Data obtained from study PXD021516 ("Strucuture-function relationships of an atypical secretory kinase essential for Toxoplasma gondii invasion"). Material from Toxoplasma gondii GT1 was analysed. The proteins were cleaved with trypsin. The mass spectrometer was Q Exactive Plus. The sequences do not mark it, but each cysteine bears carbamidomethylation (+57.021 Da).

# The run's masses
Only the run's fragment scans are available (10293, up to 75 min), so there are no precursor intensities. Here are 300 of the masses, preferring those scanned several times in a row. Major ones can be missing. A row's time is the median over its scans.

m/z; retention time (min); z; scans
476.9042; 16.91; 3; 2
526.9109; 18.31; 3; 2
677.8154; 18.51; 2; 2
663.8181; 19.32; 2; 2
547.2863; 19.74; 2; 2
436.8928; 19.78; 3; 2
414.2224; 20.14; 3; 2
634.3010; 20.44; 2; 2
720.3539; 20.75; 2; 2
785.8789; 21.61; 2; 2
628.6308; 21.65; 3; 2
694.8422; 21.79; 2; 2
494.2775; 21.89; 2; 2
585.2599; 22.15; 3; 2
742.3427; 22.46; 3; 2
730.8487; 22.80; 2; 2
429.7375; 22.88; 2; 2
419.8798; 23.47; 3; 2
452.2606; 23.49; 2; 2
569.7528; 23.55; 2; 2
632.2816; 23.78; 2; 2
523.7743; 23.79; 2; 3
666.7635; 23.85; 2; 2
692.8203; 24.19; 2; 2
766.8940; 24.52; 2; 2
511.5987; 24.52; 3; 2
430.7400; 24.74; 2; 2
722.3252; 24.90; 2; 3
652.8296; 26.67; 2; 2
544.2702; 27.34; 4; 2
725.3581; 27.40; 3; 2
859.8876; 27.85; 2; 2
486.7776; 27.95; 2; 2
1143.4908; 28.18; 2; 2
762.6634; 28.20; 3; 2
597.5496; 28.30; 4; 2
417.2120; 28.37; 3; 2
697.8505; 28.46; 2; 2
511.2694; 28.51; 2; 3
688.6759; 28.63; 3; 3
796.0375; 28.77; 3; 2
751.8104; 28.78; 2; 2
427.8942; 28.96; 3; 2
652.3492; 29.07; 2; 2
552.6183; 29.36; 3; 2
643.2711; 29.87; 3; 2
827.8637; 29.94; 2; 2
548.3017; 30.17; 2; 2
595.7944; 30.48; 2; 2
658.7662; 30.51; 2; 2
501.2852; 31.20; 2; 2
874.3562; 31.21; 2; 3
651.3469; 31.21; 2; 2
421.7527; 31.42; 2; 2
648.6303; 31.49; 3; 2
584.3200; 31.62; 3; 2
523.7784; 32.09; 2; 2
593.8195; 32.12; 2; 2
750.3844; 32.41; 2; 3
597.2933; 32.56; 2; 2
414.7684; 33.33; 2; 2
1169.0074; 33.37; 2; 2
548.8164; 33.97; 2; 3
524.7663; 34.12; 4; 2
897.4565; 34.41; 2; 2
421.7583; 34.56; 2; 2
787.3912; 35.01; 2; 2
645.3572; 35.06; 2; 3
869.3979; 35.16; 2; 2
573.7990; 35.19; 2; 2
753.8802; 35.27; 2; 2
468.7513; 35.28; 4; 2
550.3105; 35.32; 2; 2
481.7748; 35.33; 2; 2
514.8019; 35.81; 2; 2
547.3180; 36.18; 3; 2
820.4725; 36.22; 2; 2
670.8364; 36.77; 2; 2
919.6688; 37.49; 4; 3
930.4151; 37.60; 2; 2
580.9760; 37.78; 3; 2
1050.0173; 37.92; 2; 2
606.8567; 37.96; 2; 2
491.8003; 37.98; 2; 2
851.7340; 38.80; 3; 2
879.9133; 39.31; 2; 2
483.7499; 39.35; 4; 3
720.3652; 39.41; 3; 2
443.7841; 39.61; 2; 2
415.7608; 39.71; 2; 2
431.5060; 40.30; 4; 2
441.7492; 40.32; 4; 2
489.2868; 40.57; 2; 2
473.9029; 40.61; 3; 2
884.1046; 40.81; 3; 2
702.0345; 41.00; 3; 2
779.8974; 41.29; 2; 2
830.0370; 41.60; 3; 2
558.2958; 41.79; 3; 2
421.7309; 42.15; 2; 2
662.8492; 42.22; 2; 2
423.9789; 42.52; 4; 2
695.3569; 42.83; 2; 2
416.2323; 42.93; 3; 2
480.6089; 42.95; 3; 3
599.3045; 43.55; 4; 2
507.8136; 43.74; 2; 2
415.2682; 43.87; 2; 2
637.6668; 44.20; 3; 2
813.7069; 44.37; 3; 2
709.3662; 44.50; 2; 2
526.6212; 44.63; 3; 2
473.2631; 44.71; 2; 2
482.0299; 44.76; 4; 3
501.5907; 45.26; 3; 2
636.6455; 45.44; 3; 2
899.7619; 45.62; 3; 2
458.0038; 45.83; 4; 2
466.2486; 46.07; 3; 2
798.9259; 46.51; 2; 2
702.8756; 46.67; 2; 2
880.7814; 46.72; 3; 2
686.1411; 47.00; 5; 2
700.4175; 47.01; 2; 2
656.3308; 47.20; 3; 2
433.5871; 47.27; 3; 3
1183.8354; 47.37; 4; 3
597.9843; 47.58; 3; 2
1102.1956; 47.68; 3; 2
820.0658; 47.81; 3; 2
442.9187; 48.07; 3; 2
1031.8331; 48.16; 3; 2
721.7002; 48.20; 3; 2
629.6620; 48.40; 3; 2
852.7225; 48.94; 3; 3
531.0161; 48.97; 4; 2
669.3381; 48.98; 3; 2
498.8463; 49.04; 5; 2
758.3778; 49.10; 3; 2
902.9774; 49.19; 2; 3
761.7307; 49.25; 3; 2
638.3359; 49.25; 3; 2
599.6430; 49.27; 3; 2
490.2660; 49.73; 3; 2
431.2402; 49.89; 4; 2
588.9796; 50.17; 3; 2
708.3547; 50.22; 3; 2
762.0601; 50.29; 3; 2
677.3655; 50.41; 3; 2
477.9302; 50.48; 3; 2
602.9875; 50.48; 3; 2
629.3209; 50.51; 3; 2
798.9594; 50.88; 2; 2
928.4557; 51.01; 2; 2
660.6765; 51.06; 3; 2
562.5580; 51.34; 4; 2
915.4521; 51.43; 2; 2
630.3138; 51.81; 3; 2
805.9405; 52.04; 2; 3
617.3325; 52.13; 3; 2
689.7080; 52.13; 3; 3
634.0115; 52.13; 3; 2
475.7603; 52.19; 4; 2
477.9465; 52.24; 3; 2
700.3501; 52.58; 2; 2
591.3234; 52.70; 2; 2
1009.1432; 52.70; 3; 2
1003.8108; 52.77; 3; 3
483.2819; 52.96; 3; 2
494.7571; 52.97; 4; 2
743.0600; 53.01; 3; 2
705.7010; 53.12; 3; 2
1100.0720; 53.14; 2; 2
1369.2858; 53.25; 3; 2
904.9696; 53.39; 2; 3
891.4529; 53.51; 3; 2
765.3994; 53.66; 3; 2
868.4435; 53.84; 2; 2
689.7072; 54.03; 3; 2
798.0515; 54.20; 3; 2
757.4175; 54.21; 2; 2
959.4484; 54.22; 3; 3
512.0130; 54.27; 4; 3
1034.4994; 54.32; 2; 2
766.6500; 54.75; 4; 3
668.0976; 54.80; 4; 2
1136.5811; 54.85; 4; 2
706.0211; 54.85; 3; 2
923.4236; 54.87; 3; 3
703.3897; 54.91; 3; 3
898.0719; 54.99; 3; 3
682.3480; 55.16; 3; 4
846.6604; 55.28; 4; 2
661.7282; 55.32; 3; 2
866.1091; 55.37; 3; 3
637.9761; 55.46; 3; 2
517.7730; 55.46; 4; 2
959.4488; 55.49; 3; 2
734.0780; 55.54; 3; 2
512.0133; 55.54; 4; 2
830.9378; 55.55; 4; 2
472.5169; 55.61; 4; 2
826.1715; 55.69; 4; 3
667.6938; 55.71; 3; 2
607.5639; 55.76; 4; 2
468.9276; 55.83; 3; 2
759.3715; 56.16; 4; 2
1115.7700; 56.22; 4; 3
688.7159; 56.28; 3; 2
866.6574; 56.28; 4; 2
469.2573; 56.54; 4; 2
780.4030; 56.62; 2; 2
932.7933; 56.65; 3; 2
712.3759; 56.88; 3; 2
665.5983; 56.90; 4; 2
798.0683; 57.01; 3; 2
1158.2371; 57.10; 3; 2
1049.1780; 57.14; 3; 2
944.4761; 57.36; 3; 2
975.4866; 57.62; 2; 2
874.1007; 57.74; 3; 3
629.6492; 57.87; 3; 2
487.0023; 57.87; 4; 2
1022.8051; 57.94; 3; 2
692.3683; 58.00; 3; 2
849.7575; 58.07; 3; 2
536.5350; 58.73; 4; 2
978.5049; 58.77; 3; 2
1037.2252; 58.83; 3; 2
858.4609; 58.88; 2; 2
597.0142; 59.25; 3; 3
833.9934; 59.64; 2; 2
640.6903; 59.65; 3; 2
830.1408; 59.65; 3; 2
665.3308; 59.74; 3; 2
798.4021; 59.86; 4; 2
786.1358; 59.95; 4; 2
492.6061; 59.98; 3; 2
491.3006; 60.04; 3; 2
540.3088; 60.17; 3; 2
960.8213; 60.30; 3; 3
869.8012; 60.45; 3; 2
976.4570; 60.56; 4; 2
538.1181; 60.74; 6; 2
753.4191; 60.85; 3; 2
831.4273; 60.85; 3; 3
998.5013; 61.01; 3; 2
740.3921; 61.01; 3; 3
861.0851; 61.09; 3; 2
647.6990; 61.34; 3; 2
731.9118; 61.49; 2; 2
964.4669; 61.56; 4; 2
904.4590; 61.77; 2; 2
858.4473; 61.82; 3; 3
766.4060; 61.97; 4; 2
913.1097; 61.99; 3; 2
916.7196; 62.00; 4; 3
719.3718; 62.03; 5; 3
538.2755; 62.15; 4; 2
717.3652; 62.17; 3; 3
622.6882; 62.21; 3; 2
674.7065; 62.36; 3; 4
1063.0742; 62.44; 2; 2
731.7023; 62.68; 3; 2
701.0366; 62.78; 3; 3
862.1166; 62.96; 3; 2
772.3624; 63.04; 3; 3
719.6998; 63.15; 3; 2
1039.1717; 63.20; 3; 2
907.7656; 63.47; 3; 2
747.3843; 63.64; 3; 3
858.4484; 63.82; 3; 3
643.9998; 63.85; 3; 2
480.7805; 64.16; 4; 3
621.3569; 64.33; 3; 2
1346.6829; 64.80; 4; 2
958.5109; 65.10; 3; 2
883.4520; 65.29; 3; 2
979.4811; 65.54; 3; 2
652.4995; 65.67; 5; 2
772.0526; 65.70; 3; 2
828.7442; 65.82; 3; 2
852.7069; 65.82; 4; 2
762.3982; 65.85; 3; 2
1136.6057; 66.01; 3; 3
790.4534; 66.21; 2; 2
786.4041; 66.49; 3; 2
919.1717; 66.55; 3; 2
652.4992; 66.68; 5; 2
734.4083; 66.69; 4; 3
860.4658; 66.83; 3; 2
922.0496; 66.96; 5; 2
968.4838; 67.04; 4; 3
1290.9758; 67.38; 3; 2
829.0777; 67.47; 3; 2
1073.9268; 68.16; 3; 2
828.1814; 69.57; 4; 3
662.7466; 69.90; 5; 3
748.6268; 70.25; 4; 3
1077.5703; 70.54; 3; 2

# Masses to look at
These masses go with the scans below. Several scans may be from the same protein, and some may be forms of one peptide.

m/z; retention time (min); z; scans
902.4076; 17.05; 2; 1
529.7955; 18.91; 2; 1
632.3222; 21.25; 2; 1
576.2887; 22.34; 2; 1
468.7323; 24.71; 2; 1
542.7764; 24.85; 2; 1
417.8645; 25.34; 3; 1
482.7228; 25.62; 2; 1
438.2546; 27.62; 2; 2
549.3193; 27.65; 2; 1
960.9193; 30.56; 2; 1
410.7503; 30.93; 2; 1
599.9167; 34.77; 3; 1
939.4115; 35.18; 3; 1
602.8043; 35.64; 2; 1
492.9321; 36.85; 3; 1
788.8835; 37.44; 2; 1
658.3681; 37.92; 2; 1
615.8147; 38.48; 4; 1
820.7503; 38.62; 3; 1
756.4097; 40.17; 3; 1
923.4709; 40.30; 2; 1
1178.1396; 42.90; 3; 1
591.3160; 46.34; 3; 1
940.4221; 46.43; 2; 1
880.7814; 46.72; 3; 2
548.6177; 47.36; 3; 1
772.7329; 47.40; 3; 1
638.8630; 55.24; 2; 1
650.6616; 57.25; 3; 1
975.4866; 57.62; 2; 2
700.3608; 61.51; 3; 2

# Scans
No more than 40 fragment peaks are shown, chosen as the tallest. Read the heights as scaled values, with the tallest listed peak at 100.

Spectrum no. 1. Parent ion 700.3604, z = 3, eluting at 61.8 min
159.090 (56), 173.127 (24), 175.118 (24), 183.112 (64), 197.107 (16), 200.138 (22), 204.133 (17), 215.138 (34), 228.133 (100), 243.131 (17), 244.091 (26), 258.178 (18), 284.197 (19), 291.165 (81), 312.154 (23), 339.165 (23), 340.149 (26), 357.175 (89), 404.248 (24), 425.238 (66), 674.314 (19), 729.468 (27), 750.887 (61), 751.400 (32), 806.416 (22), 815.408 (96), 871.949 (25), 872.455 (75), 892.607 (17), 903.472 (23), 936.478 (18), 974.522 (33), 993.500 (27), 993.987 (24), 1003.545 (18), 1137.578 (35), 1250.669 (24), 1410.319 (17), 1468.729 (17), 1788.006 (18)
Interpretation: LNELESYLYALRDDISGK
Conf.: confident
Also possible: none found
Assignments:
228.133,b(2)
815.408,y(14)^2
357.175,b(3)
291.165,y(3)
750.887,y(13)^2
1137.578,y(10)
215.138,internal EL-CO
974.522,y(9)
993.500,y(17)^2
340.149,b(3)-NH3
244.091,internal NE
871.949,y(15)^2
404.248,y(4)
1250.669,y(11)
339.165,b(3)-H2O
200.138,a(2)
936.478,y(16)^2
204.133,y(2)
243.131,internal EL

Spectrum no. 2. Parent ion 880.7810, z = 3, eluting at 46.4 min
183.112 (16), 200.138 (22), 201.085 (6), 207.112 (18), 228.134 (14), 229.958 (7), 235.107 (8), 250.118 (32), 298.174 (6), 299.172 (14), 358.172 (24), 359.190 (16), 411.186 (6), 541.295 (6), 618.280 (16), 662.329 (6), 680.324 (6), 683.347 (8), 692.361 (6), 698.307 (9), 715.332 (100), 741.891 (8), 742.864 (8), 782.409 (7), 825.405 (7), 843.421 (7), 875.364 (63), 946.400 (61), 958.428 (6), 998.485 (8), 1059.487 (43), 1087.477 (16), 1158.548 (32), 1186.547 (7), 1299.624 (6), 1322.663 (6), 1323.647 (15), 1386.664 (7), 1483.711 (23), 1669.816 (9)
Interpretation: QVAESSLQKPVSEVVIACPPWCR
Conf.: confident
Also possible: none found
Assignments:
715.332,y(5)
875.364,y(6)
946.400,y(7)
1059.487,y(8)
1158.548,y(9)
358.172,y(5)^2
200.138,a(2)
618.280,y(4)
228.134,b(2)
299.172,b(3)
1669.816,y(14)
698.307,y(5)-NH3
741.891,b(14)^2
683.347,b(13)-H2O^2
843.421,b(8)
825.405,b(8)-H2O
1386.664,y(11)
692.361,b(13)^2
411.186,b(4)-NH3
201.085,internal AE

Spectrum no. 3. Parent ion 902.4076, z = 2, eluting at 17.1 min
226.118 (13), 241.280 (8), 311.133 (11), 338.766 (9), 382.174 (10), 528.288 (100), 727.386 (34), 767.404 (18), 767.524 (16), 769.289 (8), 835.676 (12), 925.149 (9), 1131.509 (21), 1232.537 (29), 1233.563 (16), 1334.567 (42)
Interpretation: ATAAEQTDSSDAQPANAR
Conf.: tentative
Also possible: none found
Assignments:
528.288,y(5)
727.386,y(7)
1232.537,y(12)
1131.509,y(11)
226.118,b(3)-H2O

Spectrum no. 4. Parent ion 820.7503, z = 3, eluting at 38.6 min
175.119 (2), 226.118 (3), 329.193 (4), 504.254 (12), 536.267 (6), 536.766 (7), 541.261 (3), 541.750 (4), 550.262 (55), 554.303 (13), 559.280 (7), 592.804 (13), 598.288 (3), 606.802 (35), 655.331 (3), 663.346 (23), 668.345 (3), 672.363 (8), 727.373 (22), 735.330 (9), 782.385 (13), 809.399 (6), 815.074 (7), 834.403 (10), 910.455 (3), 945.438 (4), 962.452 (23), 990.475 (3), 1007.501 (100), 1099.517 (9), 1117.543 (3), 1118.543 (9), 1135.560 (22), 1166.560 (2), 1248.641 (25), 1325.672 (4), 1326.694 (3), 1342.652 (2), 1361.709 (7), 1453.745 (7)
Interpretation: KGEEQYVQHLLQPQNNPQGPR
Conf.: confident
Also possible: none found
Assignments:
1007.501,y(9)
550.262,b(9)^2
606.802,b(10)^2
1248.641,y(11)
962.452,b(8)
663.346,b(11)^2
727.373,b(12)^2
1135.560,y(10)
554.303,y(5)
782.385,y(7)
504.254,y(9)^2
834.403,b(7)
735.330,b(6)
1099.517,b(9)
1118.543,y(10)-NH3
815.074,prec-NH3^3
1453.745,b(12)
1325.672,b(11)
945.438,b(8)-NH3
329.193,y(3)
541.750,b(9)-NH3^2
990.475,y(9)-NH3
598.288,b(10)-NH3^2
668.345,y(6)
226.118,internal QP
910.455,y(8)
541.261,b(9)-H2O^2
1166.560,y(20)^2
175.119,y(1)

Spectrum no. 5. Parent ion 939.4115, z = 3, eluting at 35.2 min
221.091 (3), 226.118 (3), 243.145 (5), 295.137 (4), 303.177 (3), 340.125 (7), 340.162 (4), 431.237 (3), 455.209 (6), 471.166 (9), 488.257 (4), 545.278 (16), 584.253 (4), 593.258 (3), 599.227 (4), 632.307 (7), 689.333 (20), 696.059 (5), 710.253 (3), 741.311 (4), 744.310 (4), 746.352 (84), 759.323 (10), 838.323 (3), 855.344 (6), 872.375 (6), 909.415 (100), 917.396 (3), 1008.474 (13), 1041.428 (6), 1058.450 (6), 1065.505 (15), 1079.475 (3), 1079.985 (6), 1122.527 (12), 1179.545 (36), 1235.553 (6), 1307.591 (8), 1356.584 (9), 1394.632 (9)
Interpretation: GNAGGMQQQWGSGYSQGGGVYGGSGGQQR
Conf.: confident
Also possible: none found
Assignments:
909.415,y(9)
746.352,y(8)
1179.545,y(13)
689.333,y(7)
545.278,y(5)
1065.505,y(11)
1008.474,y(10)
1122.527,y(12)
1394.632,y(15)
471.166,b(6)-NH3
1307.591,y(14)
632.307,y(6)
340.125,b(5)-NH3
872.375,b(9)
1041.428,b(10)-NH3
855.344,b(9)-NH3
1058.450,b(10)
455.209,y(9)^2
744.310,b(8)
488.257,y(4)
599.227,b(7)-NH3
431.237,y(3)
303.177,y(2)
221.091,internal GY

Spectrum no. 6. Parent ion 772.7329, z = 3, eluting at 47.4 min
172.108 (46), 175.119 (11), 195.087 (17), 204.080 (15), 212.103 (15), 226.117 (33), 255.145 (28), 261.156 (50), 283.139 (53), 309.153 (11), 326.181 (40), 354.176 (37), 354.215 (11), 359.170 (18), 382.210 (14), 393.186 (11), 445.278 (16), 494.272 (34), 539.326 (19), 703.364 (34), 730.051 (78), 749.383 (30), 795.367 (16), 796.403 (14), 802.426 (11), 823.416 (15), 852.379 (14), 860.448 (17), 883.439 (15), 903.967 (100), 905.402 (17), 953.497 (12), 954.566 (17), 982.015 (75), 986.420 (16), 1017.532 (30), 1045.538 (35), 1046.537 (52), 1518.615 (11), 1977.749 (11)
Interpretation: AGPGAGVSGASAFQLDKVEEALNK
Conf.: confident
Also possible: none found
Assignments:
903.967,y(17)^2
730.051,y(22)^3
982.015,y(19)^2
283.139,b(4)
261.156,y(2)
326.181,a(5)
354.176,b(5)
1045.538,y(9)
703.364,y(6)
226.117,b(3)
749.383,b(17)-NH3^2
1017.532,y(20)^2
255.145,a(4)
860.448,y(16)^2
445.278,y(4)
823.416,y(15)-NH3^2
212.103,internal GPG
883.439,b(12)
382.210,internal PGAGV
953.497,y(18)^2
393.186,b(6)-H2O
802.426,y(7)

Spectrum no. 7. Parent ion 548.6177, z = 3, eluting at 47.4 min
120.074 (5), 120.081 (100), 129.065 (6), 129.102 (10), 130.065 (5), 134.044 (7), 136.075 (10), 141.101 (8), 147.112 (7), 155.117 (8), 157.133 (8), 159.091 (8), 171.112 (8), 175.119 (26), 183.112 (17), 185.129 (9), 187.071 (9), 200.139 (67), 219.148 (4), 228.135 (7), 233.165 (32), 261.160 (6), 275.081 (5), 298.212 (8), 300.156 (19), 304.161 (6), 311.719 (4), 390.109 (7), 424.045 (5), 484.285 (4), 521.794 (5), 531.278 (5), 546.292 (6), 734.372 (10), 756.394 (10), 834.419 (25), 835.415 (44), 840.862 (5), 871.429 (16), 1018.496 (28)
Interpretation: NILGEVFDASNSHLK
Conf.: fairly confident
Also possible: none found
Assignments:
120.081,F immonium
200.139,a(2)
1018.496,y(9)
300.156,internal LGE
871.429,y(8)
756.394,y(7)
129.102,y(1)-H2O
187.071,internal GE
171.112,internal LG
228.135,b(2)
147.112,y(1)
484.285,y(4)

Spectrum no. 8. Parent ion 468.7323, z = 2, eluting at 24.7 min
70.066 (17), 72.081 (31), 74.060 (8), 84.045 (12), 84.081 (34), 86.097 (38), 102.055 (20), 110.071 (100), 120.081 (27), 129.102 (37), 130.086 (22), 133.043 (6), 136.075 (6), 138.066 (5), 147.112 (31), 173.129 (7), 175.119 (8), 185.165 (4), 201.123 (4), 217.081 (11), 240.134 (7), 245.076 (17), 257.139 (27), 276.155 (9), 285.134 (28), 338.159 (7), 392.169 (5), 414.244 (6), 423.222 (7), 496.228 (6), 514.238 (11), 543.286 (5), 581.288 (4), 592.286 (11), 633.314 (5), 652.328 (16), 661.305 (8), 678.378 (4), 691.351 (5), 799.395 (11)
Interpretation: HFASAFEK
Conf.: confident
Also possible: none found
Assignments:
110.071,H immonium
129.102,y(1)-H2O
84.081,K-NH3 immonium
147.112,y(1)
285.134,b(2)
120.081,F immonium
257.139,a(2)
130.086,y(1)-NH3
102.055,E immonium
652.328,y(6)
84.045,E-H2O immonium
799.395,y(7)
514.238,b(5)
276.155,y(2)
661.305,b(6)
338.159,b(3)-H2O
423.222,y(3)
496.228,b(5)-H2O
633.314,a(6)
581.288,y(5)

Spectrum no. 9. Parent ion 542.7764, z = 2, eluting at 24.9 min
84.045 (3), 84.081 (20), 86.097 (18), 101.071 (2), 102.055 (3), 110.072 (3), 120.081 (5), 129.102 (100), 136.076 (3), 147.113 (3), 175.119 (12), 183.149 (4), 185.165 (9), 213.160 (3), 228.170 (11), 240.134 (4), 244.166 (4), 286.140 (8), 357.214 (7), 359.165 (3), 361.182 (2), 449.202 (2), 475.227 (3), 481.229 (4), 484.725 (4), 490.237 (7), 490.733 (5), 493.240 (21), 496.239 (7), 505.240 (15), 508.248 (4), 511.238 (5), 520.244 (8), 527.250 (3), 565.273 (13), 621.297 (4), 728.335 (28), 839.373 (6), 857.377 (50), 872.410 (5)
Interpretation: VKEYGFGER
Conf.: confident
Also possible: none found
Assignments:
857.377,y(7)
728.335,y(6)
493.240,y(8)^2
84.081,K-NH3 immonium
565.273,y(5)
175.119,y(1)
228.170,b(2)
357.214,b(3)
490.237,y(4)-H2O
839.373,y(7)-H2O
120.081,F immonium
508.248,y(4)
484.725,y(8)-NH3^2
136.076,Y immonium
102.055,E immonium
84.045,E-H2O immonium
361.182,y(3)

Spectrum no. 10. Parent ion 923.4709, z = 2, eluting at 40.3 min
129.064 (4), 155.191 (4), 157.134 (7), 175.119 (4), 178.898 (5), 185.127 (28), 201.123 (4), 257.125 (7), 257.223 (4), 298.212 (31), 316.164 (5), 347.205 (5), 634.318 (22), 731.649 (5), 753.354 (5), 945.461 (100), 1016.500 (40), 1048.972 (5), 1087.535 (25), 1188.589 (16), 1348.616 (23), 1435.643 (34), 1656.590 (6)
Interpretation: ALLLSCTAAPVDSAETAR
Conf.: confident
Also possible: none found
Assignments:
945.461,y(9)
1016.500,y(10)
1435.643,y(14)
298.212,b(3)
185.127,b(2)
1087.535,y(11)
1348.616,y(13)
634.318,y(6)
1188.589,y(12)
157.134,a(2)
347.205,y(3)
201.123,internal LS
175.119,y(1)

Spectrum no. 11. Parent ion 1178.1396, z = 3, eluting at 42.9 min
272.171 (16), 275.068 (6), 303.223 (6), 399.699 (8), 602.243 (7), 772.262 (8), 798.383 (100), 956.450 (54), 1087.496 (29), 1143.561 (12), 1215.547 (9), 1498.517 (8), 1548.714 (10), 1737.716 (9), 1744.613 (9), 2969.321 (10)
Interpretation: MGNMGGMGASNMGGMGGPAMGMGSSTQMGTPNNSNPR
Conf.: tentative
Also possible: none found
Assignments:
798.383,y(7)
956.450,y(9)
1087.496,y(10)
272.171,y(2)
1215.547,y(11)
1498.517,b(17)
399.699,y(7)^2

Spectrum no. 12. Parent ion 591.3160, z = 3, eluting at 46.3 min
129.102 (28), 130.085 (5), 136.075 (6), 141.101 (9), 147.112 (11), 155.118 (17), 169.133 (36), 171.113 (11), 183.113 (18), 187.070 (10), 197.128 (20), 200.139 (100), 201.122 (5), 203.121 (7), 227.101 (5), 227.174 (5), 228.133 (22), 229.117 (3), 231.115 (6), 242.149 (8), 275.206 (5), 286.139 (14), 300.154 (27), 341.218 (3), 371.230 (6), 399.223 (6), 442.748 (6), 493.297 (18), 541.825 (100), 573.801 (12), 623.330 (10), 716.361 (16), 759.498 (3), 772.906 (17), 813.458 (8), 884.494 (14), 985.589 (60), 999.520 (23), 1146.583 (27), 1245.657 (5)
Against scan 7, the neutral mass is about 128.09 Da heavier. The peaks in common include that scan's b(2) and y(1). Moved by the same mass: that scan's y(7) to 884.494 (y(8) here), y(8) to 999.520 (y(9) here), y(9) to 1146.583 (y(10) here).
Interpretation: NILGEVFDASNSHLKK
Conf.: confident
Also possible: none found
Assignments:
200.139,a(2)
129.102,y(1)-H2O
1146.583,y(10)
300.154,internal LGE
999.520,y(9)
228.133,b(2)
772.906,y(14)^2
716.361,y(13)^2
884.494,y(8)
286.139,internal GEV
573.801,y(10)^2
147.112,y(1)
623.330,y(11)^2
813.458,y(7)
399.223,internal LGEV
442.748,y(8)^2
1245.657,y(11)
275.206,y(2)
130.085,y(1)-NH3
341.218,b(3)

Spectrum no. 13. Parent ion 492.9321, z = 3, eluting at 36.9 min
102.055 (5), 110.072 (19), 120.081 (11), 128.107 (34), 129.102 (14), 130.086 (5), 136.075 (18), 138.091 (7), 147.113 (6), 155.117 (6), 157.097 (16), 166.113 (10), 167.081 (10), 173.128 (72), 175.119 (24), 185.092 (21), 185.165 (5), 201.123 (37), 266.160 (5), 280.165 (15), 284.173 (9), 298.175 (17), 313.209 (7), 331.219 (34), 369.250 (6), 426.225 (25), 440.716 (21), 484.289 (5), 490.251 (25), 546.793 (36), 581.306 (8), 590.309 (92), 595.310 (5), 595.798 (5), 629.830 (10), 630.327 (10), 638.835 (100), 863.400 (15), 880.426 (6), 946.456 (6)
Interpretation: VTPSLVGFTEDRR
Conf.: confident
Also possible: none found
Assignments:
638.835,y(11)^2
590.309,y(10)^2
173.128,a(2)
201.123,b(2)
546.793,y(9)^2
331.219,y(2)
490.251,y(8)^2
426.225,y(11)^3
175.119,y(1)
185.092,internal PS
440.716,y(7)^2
298.175,b(3)
157.097,internal VG
280.165,b(3)-H2O
863.400,y(7)-NH3
129.102,internal VG-CO
120.081,F immonium
630.327,y(11)-NH3^2
629.830,y(11)-H2O^2
166.113,y(2)^2
167.081,internal PS-H2O
581.306,y(10)-H2O^2
313.209,y(2)-H2O
880.426,y(7)
102.055,E immonium

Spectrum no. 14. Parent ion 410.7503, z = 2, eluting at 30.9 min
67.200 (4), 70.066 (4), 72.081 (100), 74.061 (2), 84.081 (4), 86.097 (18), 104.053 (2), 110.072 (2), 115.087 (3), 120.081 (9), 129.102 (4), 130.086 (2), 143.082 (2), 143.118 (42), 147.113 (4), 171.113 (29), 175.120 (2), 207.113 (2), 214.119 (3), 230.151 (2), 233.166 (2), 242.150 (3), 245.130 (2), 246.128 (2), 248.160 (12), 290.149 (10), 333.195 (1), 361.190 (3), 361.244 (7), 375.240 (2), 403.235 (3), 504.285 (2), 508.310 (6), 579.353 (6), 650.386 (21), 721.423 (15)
Interpretation: VAAAFLTK
Conf.: confident
Also possible: none found
Assignments:
72.081,V immonium
143.118,a(2)
171.113,b(2)
650.386,y(6)
86.097,L/I immonium
721.423,y(7)
248.160,y(2)
290.149,internal AAF
120.081,F immonium
361.244,y(3)
508.310,y(4)
579.353,y(5)
129.102,y(1)-H2O
84.081,K-NH3 immonium
147.113,y(1)
361.190,internal AAAF
403.235,internal AAFL
115.087,internal AA-CO
214.119,internal AAA
242.150,b(3)
143.082,internal AA
230.151,y(2)-H2O
130.086,y(1)-NH3
74.061,T immonium

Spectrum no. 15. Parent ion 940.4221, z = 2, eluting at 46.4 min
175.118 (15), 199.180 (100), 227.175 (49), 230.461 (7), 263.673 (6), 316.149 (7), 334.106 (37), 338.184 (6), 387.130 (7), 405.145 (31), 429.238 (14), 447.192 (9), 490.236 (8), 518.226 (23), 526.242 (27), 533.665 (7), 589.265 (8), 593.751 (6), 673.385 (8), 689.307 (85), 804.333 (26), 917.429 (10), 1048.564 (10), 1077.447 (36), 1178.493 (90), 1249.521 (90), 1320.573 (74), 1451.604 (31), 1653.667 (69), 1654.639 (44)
Interpretation: IISDMAATCLDYGMYR
Conf.: confident
Also possible: none found
Assignments:
199.180,a(2)
1249.521,y(10)
1178.493,y(9)
689.307,y(5)
1320.573,y(11)
1653.667,y(14)
227.175,b(2)
334.106,internal SDM
1077.447,y(8)
405.145,internal SDMA
1451.604,y(12)
526.242,y(4)
804.333,y(6)
175.118,y(1)
429.238,b(4)
917.429,y(7)
447.192,internal ISDM
316.149,internal ISD
338.184,y(2)

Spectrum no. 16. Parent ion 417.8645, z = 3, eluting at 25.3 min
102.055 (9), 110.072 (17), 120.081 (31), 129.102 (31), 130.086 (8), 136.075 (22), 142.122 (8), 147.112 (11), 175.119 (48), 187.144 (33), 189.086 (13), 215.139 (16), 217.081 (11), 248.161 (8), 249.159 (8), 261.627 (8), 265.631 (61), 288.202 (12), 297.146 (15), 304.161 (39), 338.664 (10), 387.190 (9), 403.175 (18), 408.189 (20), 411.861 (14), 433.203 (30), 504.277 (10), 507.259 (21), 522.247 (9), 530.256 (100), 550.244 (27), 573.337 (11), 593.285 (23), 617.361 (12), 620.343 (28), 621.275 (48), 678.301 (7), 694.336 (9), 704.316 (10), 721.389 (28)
Interpretation: MRDFATPEER
Conf.: confident
Also possible: none found
Assignments:
530.256,y(4)
265.631,y(4)^2
621.275,b(5)
175.119,y(1)
304.161,y(2)
120.081,F immonium
433.203,y(3)
550.244,b(4)
593.285,a(5)
403.175,b(3)
411.861,prec-H2O^3
704.316,b(6)-H2O
522.247,a(4)
102.055,E immonium
Likely co-fragmented peptide: ITIVCTK, 2+, precursor 417.74. Ions: y(1) 147.112, b(2) 215.139, y(2) 248.161, y(3) 408.189, y(4) 507.259, y(5) 620.343, y(6) 721.389

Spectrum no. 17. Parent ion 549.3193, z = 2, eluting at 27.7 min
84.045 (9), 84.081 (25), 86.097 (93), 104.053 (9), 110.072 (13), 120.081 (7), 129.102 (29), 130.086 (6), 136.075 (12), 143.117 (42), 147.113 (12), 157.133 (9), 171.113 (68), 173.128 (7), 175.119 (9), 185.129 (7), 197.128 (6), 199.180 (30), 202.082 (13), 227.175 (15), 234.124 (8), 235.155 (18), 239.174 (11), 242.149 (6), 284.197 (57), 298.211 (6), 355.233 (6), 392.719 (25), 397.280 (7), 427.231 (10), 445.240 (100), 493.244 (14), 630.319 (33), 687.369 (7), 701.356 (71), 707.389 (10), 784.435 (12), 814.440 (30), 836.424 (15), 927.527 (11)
Interpretation: AVLLAGQPGSGK
Conf.: confident
Also possible: none found
Assignments:
445.240,y(5)
86.097,L/I immonium
701.356,y(8)
171.113,b(2)
284.197,b(3)
143.117,a(2)
630.319,y(7)
814.440,y(9)
199.180,internal LL-CO
129.102,y(1)-H2O
84.081,K-NH3 immonium
227.175,internal LL
202.082,internal GSG
147.113,y(1)
927.527,y(10)
427.231,y(5)-H2O
157.133,internal LA-CO
84.045,Q-NH3 immonium
185.129,internal LA
397.280,b(4)
242.149,internal LAG
130.086,y(1)-NH3
298.211,internal LLA
355.233,internal LLAG

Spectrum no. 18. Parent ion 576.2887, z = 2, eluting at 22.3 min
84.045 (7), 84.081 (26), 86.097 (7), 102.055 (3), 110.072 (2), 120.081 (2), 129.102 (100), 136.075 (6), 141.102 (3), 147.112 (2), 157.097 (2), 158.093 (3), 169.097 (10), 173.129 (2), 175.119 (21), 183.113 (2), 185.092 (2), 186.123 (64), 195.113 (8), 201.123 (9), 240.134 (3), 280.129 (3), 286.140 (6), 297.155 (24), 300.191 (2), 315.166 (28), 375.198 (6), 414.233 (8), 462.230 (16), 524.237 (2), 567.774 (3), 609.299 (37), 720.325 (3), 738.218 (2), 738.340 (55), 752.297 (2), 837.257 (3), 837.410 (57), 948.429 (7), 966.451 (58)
Interpretation: GKEVEFSAER
Conf.: confident
Also possible: none found
Assignments:
186.123,b(2)
966.451,y(8)
837.410,y(7)
738.340,y(6)
609.299,y(5)
315.166,b(3)
84.081,K-NH3 immonium
297.155,b(3)-H2O
175.119,y(1)
462.230,y(4)
169.097,b(2)-NH3
414.233,b(4)
84.045,E-H2O immonium
375.198,y(3)
567.774,prec-NH3^2
102.055,E immonium
158.093,y(1)-NH3
720.325,y(6)-H2O
120.081,F immonium

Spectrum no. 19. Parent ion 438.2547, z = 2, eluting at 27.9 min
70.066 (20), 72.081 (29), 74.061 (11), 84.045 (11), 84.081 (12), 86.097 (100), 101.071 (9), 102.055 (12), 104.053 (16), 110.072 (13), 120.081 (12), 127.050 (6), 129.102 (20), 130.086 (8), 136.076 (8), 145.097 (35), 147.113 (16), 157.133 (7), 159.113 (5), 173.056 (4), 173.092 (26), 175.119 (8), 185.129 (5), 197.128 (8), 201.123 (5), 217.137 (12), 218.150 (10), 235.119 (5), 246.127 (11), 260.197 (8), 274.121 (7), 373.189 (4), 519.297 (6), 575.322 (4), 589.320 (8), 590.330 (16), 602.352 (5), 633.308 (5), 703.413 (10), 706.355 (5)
Interpretation: TAIAMAVAK
Conf.: confident
Also possible: none found
Assignments:
86.097,L/I immonium
145.097,a(2)
72.081,V immonium
173.092,b(2)
129.102,y(1)-H2O
147.113,y(1)
590.330,y(6)
104.053,M immonium
84.081,K-NH3 immonium
74.061,a(1)
218.150,y(2)
703.413,y(7)
130.086,y(1)-NH3
274.121,internal AMA
157.133,internal AI-CO
519.297,y(5)
201.123,y(2)-NH3
185.129,internal AI
373.189,internal AMAV

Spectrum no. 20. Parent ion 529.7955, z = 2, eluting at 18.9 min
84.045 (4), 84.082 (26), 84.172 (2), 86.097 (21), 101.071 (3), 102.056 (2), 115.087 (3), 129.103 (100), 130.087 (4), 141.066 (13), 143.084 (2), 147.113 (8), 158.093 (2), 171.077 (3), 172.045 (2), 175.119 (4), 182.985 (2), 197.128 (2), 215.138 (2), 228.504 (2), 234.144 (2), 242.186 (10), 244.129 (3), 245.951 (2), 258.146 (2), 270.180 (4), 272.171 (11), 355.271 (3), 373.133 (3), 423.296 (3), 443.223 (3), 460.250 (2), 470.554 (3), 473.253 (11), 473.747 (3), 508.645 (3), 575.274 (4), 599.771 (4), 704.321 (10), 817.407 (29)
Interpretation: LKLEDQANK
Conf.: confident
Also possible: none found
Assignments:
129.103,y(1)-H2O
817.407,y(7)
84.082,K-NH3 immonium
86.097,L/I immonium
473.253,y(8)^2
242.186,b(2)
704.321,y(6)
147.113,y(1)
575.274,y(5)
130.087,y(1)-NH3
84.045,E-H2O immonium
373.133,internal EDQ
101.071,Q immonium
244.129,y(2)-NH3
443.223,y(4)-NH3
355.271,b(3)
102.056,E immonium
460.250,y(4)
234.144,b(4)-NH3^2

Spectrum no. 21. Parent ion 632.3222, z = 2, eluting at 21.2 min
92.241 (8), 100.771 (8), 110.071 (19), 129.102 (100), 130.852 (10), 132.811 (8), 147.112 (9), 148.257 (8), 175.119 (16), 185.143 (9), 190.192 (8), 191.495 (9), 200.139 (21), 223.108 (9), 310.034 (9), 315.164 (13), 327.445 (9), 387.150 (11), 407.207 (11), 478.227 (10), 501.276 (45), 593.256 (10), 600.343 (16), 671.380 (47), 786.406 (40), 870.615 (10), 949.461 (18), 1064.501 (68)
Interpretation: AKDYDAVGPATR
Conf.: confident
Also possible: none found
Assignments:
1064.501,y(10)
671.380,y(7)
501.276,y(5)
786.406,y(8)
200.139,b(2)
949.461,y(9)
600.343,y(6)
175.119,y(1)
315.164,b(3)
478.227,b(4)
593.256,b(5)

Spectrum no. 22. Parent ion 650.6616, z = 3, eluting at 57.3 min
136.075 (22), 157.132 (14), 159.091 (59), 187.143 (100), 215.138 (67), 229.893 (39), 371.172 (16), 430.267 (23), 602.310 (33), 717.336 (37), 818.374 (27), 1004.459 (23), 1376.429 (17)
Interpretation: TLFPICLTWTDGDSPVK
Conf.: fairly confident
Also possible: none found
Assignments:
187.143,a(2)
215.138,b(2)
159.091,W immonium
717.336,y(7)
602.310,y(6)
818.374,y(8)
1004.459,y(9)
430.267,y(4)
371.172,internal PIC

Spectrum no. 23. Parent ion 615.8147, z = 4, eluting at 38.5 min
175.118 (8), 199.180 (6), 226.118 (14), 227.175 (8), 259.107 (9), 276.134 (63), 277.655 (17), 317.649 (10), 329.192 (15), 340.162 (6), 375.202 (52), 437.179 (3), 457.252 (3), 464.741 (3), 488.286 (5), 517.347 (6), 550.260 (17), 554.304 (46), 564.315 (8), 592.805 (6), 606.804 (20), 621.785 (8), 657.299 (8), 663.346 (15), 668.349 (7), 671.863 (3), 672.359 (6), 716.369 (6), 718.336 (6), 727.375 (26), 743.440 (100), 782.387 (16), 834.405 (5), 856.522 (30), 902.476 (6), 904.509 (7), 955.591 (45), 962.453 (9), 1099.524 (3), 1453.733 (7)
The same neutral mass as scan 4, at another charge and at about the same time. Recurring here: that scan's b(11)^2, b(12), b(12)^2, y(1), y(3), y(5), y(6) and y(7).
Interpretation: KGEEQYVQHLLQPQNNPQGPR
Conf.: confident
Also possible: none found
Assignments:
554.304,y(5)
727.375,b(12)^2
606.804,b(10)^2
550.260,b(9)^2
277.655,y(5)^2
782.387,y(7)
663.346,b(11)^2
329.192,y(3)
962.453,b(8)
175.118,y(1)
1453.733,b(12)
668.349,y(6)
340.162,internal PQN
834.405,b(7)
457.252,y(4)
1099.524,b(9)

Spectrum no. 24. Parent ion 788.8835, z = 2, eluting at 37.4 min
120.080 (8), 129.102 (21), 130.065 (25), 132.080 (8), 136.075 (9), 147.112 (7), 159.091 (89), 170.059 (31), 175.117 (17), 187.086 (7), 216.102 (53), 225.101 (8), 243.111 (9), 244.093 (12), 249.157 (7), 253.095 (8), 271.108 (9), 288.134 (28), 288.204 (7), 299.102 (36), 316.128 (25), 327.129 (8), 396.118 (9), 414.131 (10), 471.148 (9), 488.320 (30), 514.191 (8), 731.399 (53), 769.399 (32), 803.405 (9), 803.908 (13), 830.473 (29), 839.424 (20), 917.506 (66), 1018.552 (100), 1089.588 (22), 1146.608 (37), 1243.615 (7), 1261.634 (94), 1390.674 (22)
Interpretation: WEDGATSVQDTVIR
Conf.: confident
Also possible: none found
Assignments:
1018.552,y(9)
1261.634,y(12)
159.091,W immonium
917.506,y(8)
731.399,y(6)
1146.608,y(11)
488.320,y(4)
830.473,y(7)
288.134,a(2)
316.128,b(2)
1390.674,y(13)
1089.588,y(10)
175.117,y(1)
244.093,internal QD
288.204,y(2)
1243.615,y(12)-H2O

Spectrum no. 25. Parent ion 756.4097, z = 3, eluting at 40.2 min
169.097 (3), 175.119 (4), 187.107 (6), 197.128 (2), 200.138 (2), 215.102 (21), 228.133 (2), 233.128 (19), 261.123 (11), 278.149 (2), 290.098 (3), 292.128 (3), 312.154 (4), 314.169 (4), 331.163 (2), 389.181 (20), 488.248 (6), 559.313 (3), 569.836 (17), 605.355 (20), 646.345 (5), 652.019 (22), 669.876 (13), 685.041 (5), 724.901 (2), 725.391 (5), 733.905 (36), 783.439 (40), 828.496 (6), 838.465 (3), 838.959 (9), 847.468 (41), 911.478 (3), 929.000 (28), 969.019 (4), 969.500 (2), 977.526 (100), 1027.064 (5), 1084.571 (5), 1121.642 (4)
Interpretation: VDVPYQVQEAPGRPTTLQLR
Conf.: confident
Also possible: none found
Assignments:
977.526,y(17)^2
847.468,y(15)^2
783.439,y(14)^2
733.905,y(13)^2
929.000,y(16)^2
652.019,y(17)^3
215.102,b(2)
389.181,internal PYQ
605.355,y(11)^2
233.128,internal PY-CO
569.836,y(10)^2
669.876,y(12)^2
261.123,internal PY
838.959,y(15)-NH3^2
187.107,a(2)
488.248,internal VPYQ
828.496,y(7)
1027.064,y(18)^2
725.391,y(13)-NH3^2
685.041,y(18)^3
1084.571,y(19)^2
1121.642,y(10)-NH3
175.119,y(1)
969.019,y(17)-NH3^2
312.154,internal DVP
314.169,b(3)
169.097,internal AP
838.465,y(15)-H2O^2
292.128,internal YQ
197.128,internal VP
724.901,y(13)-H2O^2
200.138,internal QV-CO
228.133,internal QV

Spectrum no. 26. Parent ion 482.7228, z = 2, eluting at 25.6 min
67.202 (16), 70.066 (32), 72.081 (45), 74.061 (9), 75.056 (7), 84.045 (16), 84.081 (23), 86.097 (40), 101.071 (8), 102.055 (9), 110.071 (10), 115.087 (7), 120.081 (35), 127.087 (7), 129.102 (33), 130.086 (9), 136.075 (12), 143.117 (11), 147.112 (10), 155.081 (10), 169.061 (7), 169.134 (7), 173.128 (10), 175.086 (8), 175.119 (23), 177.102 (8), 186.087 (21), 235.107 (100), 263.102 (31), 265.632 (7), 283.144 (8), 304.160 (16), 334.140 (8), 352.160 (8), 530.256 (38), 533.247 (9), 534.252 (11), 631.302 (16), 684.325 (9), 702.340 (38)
Against scan 16, this peptide measures about 287.14 Da lighter. Recurring here: scan 16's y(1), y(2), y(4) and y(4)^2. Moved by the same mass: that scan's b(4) to 263.102 (b(2) here), b(5) to 334.140 (b(3) here).
Interpretation: DFATPEER
Conf.: confident
Also possible: none found
Assignments:
235.107,a(2)
530.256,y(4)
702.340,y(6)
120.081,F immonium
70.066,P immonium
263.102,b(2)
175.119,y(1)
631.302,y(5)
304.160,y(2)
84.045,E-H2O immonium
102.055,E immonium
684.325,y(6)-H2O
74.061,T immonium
334.140,b(3)
265.632,y(4)^2

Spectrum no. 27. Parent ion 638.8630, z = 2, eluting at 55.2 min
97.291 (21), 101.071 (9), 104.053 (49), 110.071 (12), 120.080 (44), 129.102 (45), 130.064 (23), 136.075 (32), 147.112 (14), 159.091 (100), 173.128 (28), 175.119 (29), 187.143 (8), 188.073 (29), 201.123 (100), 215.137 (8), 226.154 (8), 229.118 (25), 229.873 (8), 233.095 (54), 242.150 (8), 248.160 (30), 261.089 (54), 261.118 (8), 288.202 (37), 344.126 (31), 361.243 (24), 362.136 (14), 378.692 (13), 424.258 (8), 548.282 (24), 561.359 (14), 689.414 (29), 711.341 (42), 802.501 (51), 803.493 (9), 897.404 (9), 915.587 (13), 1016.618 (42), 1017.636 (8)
Interpretation: METLLQSLLTK
Conf.: confident
Also possible: none found
Assignments:
261.089,b(2)
233.095,a(2)
802.501,y(7)
104.053,M immonium
129.102,y(1)-H2O
344.126,b(3)-H2O
248.160,y(2)
689.414,y(6)
361.243,y(3)
561.359,y(5)
147.112,y(1)
362.136,b(3)
915.587,y(8)
101.071,Q immonium

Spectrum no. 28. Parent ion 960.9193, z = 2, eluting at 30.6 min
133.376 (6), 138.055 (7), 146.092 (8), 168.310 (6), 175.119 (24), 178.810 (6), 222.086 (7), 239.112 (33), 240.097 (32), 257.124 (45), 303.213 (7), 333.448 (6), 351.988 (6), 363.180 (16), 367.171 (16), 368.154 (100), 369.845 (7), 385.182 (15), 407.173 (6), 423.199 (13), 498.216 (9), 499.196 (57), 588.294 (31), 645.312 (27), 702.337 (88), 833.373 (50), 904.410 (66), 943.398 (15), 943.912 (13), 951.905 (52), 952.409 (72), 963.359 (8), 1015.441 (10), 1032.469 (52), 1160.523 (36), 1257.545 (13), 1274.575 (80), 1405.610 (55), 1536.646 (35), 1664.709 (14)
Interpretation: QQQMMNQQAMGGPQGMR
Conf.: confident
Also possible: none found
Assignments:
368.154,b(3)-NH3
702.337,y(7)
1274.575,y(12)
952.409,prec-NH3^2
904.410,y(9)
499.196,b(4)-NH3
1405.610,y(13)
951.905,prec-H2O^2
1032.469,y(10)
833.373,y(8)
257.124,b(2)
1160.523,y(11)
1536.646,y(14)
239.112,b(2)-H2O
240.097,b(2)-NH3
588.294,y(5)
645.312,y(6)
175.119,y(1)
363.180,y(3)
367.171,b(3)-H2O
385.182,b(3)
1664.709,y(15)
1257.545,y(12)-NH3
1015.441,y(10)-NH3
498.216,b(4)-H2O

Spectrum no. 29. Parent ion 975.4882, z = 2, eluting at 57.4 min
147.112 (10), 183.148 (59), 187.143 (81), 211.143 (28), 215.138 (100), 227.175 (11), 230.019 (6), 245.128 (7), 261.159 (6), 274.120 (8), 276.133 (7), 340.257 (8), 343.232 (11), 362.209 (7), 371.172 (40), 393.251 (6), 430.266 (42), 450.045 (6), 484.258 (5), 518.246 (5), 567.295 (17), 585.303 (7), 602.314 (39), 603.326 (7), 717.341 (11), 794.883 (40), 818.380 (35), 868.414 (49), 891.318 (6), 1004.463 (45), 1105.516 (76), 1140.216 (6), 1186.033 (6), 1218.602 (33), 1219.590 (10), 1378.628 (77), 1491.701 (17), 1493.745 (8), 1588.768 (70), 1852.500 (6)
Same neutral mass as scan 22, at another charge and at about the same time. Shared peaks include scan 22's b(2), y(4), y(6), y(7), y(8) and y(9).
Interpretation: TLFPICLTWTDGDSPVK
Conf.: confident
Also possible: none found
Assignments:
215.138,b(2)
187.143,a(2)
1378.628,y(12)
1105.516,y(10)
1588.768,y(14)
183.148,internal PI-CO
868.414,y(15)^2
1004.463,y(9)
430.266,y(4)
794.883,y(14)^2
371.172,internal PIC
602.314,y(6)
818.380,y(8)
1218.602,y(11)
211.143,internal PI
1491.701,y(13)
717.341,y(7)
343.232,y(3)
147.112,y(1)
274.120,internal IC
585.303,internal PICLT
245.128,internal FP
362.209,b(3)
261.159,internal LF
518.246,internal FPIC
484.258,internal PICL

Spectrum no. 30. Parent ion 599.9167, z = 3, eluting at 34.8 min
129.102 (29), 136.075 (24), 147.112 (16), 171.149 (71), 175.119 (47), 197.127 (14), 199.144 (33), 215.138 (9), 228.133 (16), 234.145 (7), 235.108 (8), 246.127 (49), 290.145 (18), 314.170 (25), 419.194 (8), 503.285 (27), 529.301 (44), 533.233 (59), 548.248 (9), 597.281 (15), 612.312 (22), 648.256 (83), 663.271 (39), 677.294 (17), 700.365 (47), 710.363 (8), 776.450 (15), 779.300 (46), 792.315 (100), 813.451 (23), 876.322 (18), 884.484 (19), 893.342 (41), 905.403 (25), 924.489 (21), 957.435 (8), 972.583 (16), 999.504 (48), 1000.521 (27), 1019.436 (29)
Interpretation: DFREDELNMDNEDR
Conf.: confident
Also possible: none found
Assignments:
792.315,b(6)
648.256,y(5)
533.233,y(4)
175.119,y(1)
779.300,y(6)
893.342,y(7)
663.271,b(5)
1019.436,b(8)
905.403,b(7)
290.145,y(2)
876.322,y(7)-NH3
228.133,internal LN
548.248,b(4)
419.194,y(3)
235.108,a(2)

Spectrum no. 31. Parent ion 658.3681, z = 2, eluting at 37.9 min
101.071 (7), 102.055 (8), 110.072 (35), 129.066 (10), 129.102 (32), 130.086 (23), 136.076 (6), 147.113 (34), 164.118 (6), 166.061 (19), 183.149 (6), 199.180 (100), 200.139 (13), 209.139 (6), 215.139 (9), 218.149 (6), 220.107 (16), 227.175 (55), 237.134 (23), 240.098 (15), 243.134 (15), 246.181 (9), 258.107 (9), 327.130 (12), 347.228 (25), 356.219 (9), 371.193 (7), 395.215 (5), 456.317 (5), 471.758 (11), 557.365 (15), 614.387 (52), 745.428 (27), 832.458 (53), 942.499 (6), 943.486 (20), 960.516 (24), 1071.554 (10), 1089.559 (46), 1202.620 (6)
Interpretation: ILEQSMGPITVK
Conf.: confident
Also possible: none found
Assignments:
199.180,a(2)
227.175,b(2)
832.458,y(8)
614.387,y(6)
1089.559,y(10)
147.113,y(1)
129.102,y(1)-H2O
745.428,y(7)
347.228,y(3)
960.516,y(9)
130.086,y(1)-NH3
943.486,y(9)-NH3
557.365,y(5)
240.098,internal EQ-H2O
243.134,internal LE
471.758,y(9)-H2O^2
1071.554,y(10)-H2O
246.181,y(2)
356.219,b(3)
215.139,internal IT
258.107,internal EQ
102.055,E immonium
101.071,Q immonium
371.193,internal LEQ
942.499,y(9)-H2O

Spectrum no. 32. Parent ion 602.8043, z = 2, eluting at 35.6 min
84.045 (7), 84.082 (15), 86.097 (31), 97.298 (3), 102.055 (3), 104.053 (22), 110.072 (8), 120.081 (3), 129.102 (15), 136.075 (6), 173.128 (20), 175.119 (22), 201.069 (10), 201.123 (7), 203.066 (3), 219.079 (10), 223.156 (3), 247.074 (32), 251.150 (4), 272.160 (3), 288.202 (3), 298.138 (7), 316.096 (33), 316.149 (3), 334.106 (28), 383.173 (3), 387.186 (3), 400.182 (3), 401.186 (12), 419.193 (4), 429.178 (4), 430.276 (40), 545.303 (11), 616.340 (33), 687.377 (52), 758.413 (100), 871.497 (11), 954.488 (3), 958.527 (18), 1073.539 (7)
Interpretation: MDSIAAADAAIR
Conf.: confident
Also possible: none found
Assignments:
758.413,y(8)
687.377,y(7)
430.276,y(4)
616.340,y(6)
316.096,b(3)-H2O
247.074,b(2)
86.097,L/I immonium
334.106,b(3)
104.053,M immonium
175.119,y(1)
173.128,internal SI-CO
958.527,y(10)
545.303,y(5)
871.497,y(9)
219.079,a(2)
201.123,internal SI
298.138,internal DSI-H2O
429.178,b(4)-H2O
387.186,internal DSIA
316.149,internal DSI
272.160,internal SIA
288.202,y(2)
203.066,internal DS

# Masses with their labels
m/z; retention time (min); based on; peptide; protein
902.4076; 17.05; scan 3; ATAAEQTDSSDAQPANAR (uncertain); HECT-domain (Ubiquitin-transferase) domain-containing protein (S7W024), if the peptide is right
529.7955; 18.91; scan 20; LKLEDQANK; DnaK family protein (S7V1R0)
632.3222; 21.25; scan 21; AKDYDAVGPATR; RuvB-like helicase (A0A125YQV7)
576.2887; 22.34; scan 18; GKEVEFSAER; DnaK family protein (S7V1R0)
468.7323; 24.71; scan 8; HFASAFEK; DnaK family protein (S7V1R0)
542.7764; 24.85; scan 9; VKEYGFGER; DnaK family protein (S7V1R0)
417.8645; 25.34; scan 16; MRDFATPEER; DnaK family protein (S7V1R0)
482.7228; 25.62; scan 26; DFATPEER; DnaK family protein (S7V1R0)
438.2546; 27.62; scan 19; TAIAMAVAK; RuvB-like helicase (A0A125YQV7)
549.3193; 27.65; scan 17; AVLLAGQPGSGK; RuvB-like helicase (A0A125YQV7)
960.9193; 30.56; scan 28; QQQMMNQQAMGGPQGMR; RNA recognition motif-containing protein (A0A125YP61)
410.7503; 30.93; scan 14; VAAAFLTK; DnaK family protein (S7V1R0)
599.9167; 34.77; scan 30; DFREDELNMDNEDR; DnaK family protein (S7V1R0)
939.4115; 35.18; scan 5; GNAGGMQQQWGSGYSQGGGVYGGSGGQQR; RNA recognition motif-containing protein (A0A125YP61)
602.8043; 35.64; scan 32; MDSIAAADAAIR; RNA recognition motif-containing protein (A0A125YP61)
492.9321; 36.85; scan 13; VTPSLVGFTEDRR; DnaK family protein (S7V1R0)
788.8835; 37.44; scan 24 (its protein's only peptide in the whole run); WEDGATSVQDTVIR; HEAT repeat-containing protein (S7UP74) (rests on one peptide)
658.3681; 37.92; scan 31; ILEQSMGPITVK; RNA recognition motif-containing protein (A0A125YP61)
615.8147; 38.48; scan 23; KGEEQYVQHLLQPQNNPQGPR; RNA recognition motif-containing protein (A0A125YP61)
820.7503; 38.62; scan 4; KGEEQYVQHLLQPQNNPQGPR; RNA recognition motif-containing protein (A0A125YP61)
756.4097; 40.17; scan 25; VDVPYQVQEAPGRPTTLQLR; DnaK family protein (S7V1R0)
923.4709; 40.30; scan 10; ALLLSCTAAPVDSAETAR; HECT-domain (Ubiquitin-transferase) domain-containing protein (S7W024)
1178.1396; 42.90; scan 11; MGNMGGMGASNMGGMGGPAMGMGSSTQMGTPNNSNPR (uncertain); RNA recognition motif-containing protein (A0A125YP61), if the peptide is right
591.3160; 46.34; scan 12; NILGEVFDASNSHLKK; DnaK family protein (S7V1R0)
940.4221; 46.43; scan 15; IISDMAATCLDYGMYR; DnaK family protein (S7V1R0)
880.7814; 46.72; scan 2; QVAESSLQKPVSEVVIACPPWCR; DnaK family protein (S7V1R0)
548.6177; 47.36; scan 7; NILGEVFDASNSHLK; DnaK family protein (S7V1R0)
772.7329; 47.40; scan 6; AGPGAGVSGASAFQLDKVEEALNK; Putative vacuolar proton translocating ATPase subunit (S7UQ16)
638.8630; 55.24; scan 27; METLLQSLLTK; DnaK family protein (S7V1R0)
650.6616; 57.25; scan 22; TLFPICLTWTDGDSPVK; DnaK family protein (S7V1R0)
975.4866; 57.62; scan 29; TLFPICLTWTDGDSPVK; DnaK family protein (S7V1R0)
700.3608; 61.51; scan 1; LNELESYLYALRDDISGK; DnaK family protein (S7V1R0)

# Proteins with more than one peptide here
- Scans 1, 2, 7, 8, 9, 12, 13, 14, 15, 16, 18, 20, 22, 25, 26, 27, 29 and 30: 17 peptides of DnaK family protein (TGGT1_219310, S7V1R0). These scans cover residues 34-46, 69-84, 110-127, 130-152, 173-188, 245-252, 266-274, 319-329, 391-416, 562-595 and 604-631 of its 818 residues.
- Scans 4, 5, 23, 28, 31 and 32: 5 peptides of RNA recognition motif-containing protein (TGGT1_321500, A0A125YP61). These scans cover residues 85-96, 103-114, 223-239 and 422-471 of its 475 residues. Scan 11 may belong here too.
- Scans 17, 19 and 21: 3 peptides of RuvB-like helicase (TGGT1_288860, A0A125YQV7). These scans cover residues 76-96 and 220-231 of its 508 residues.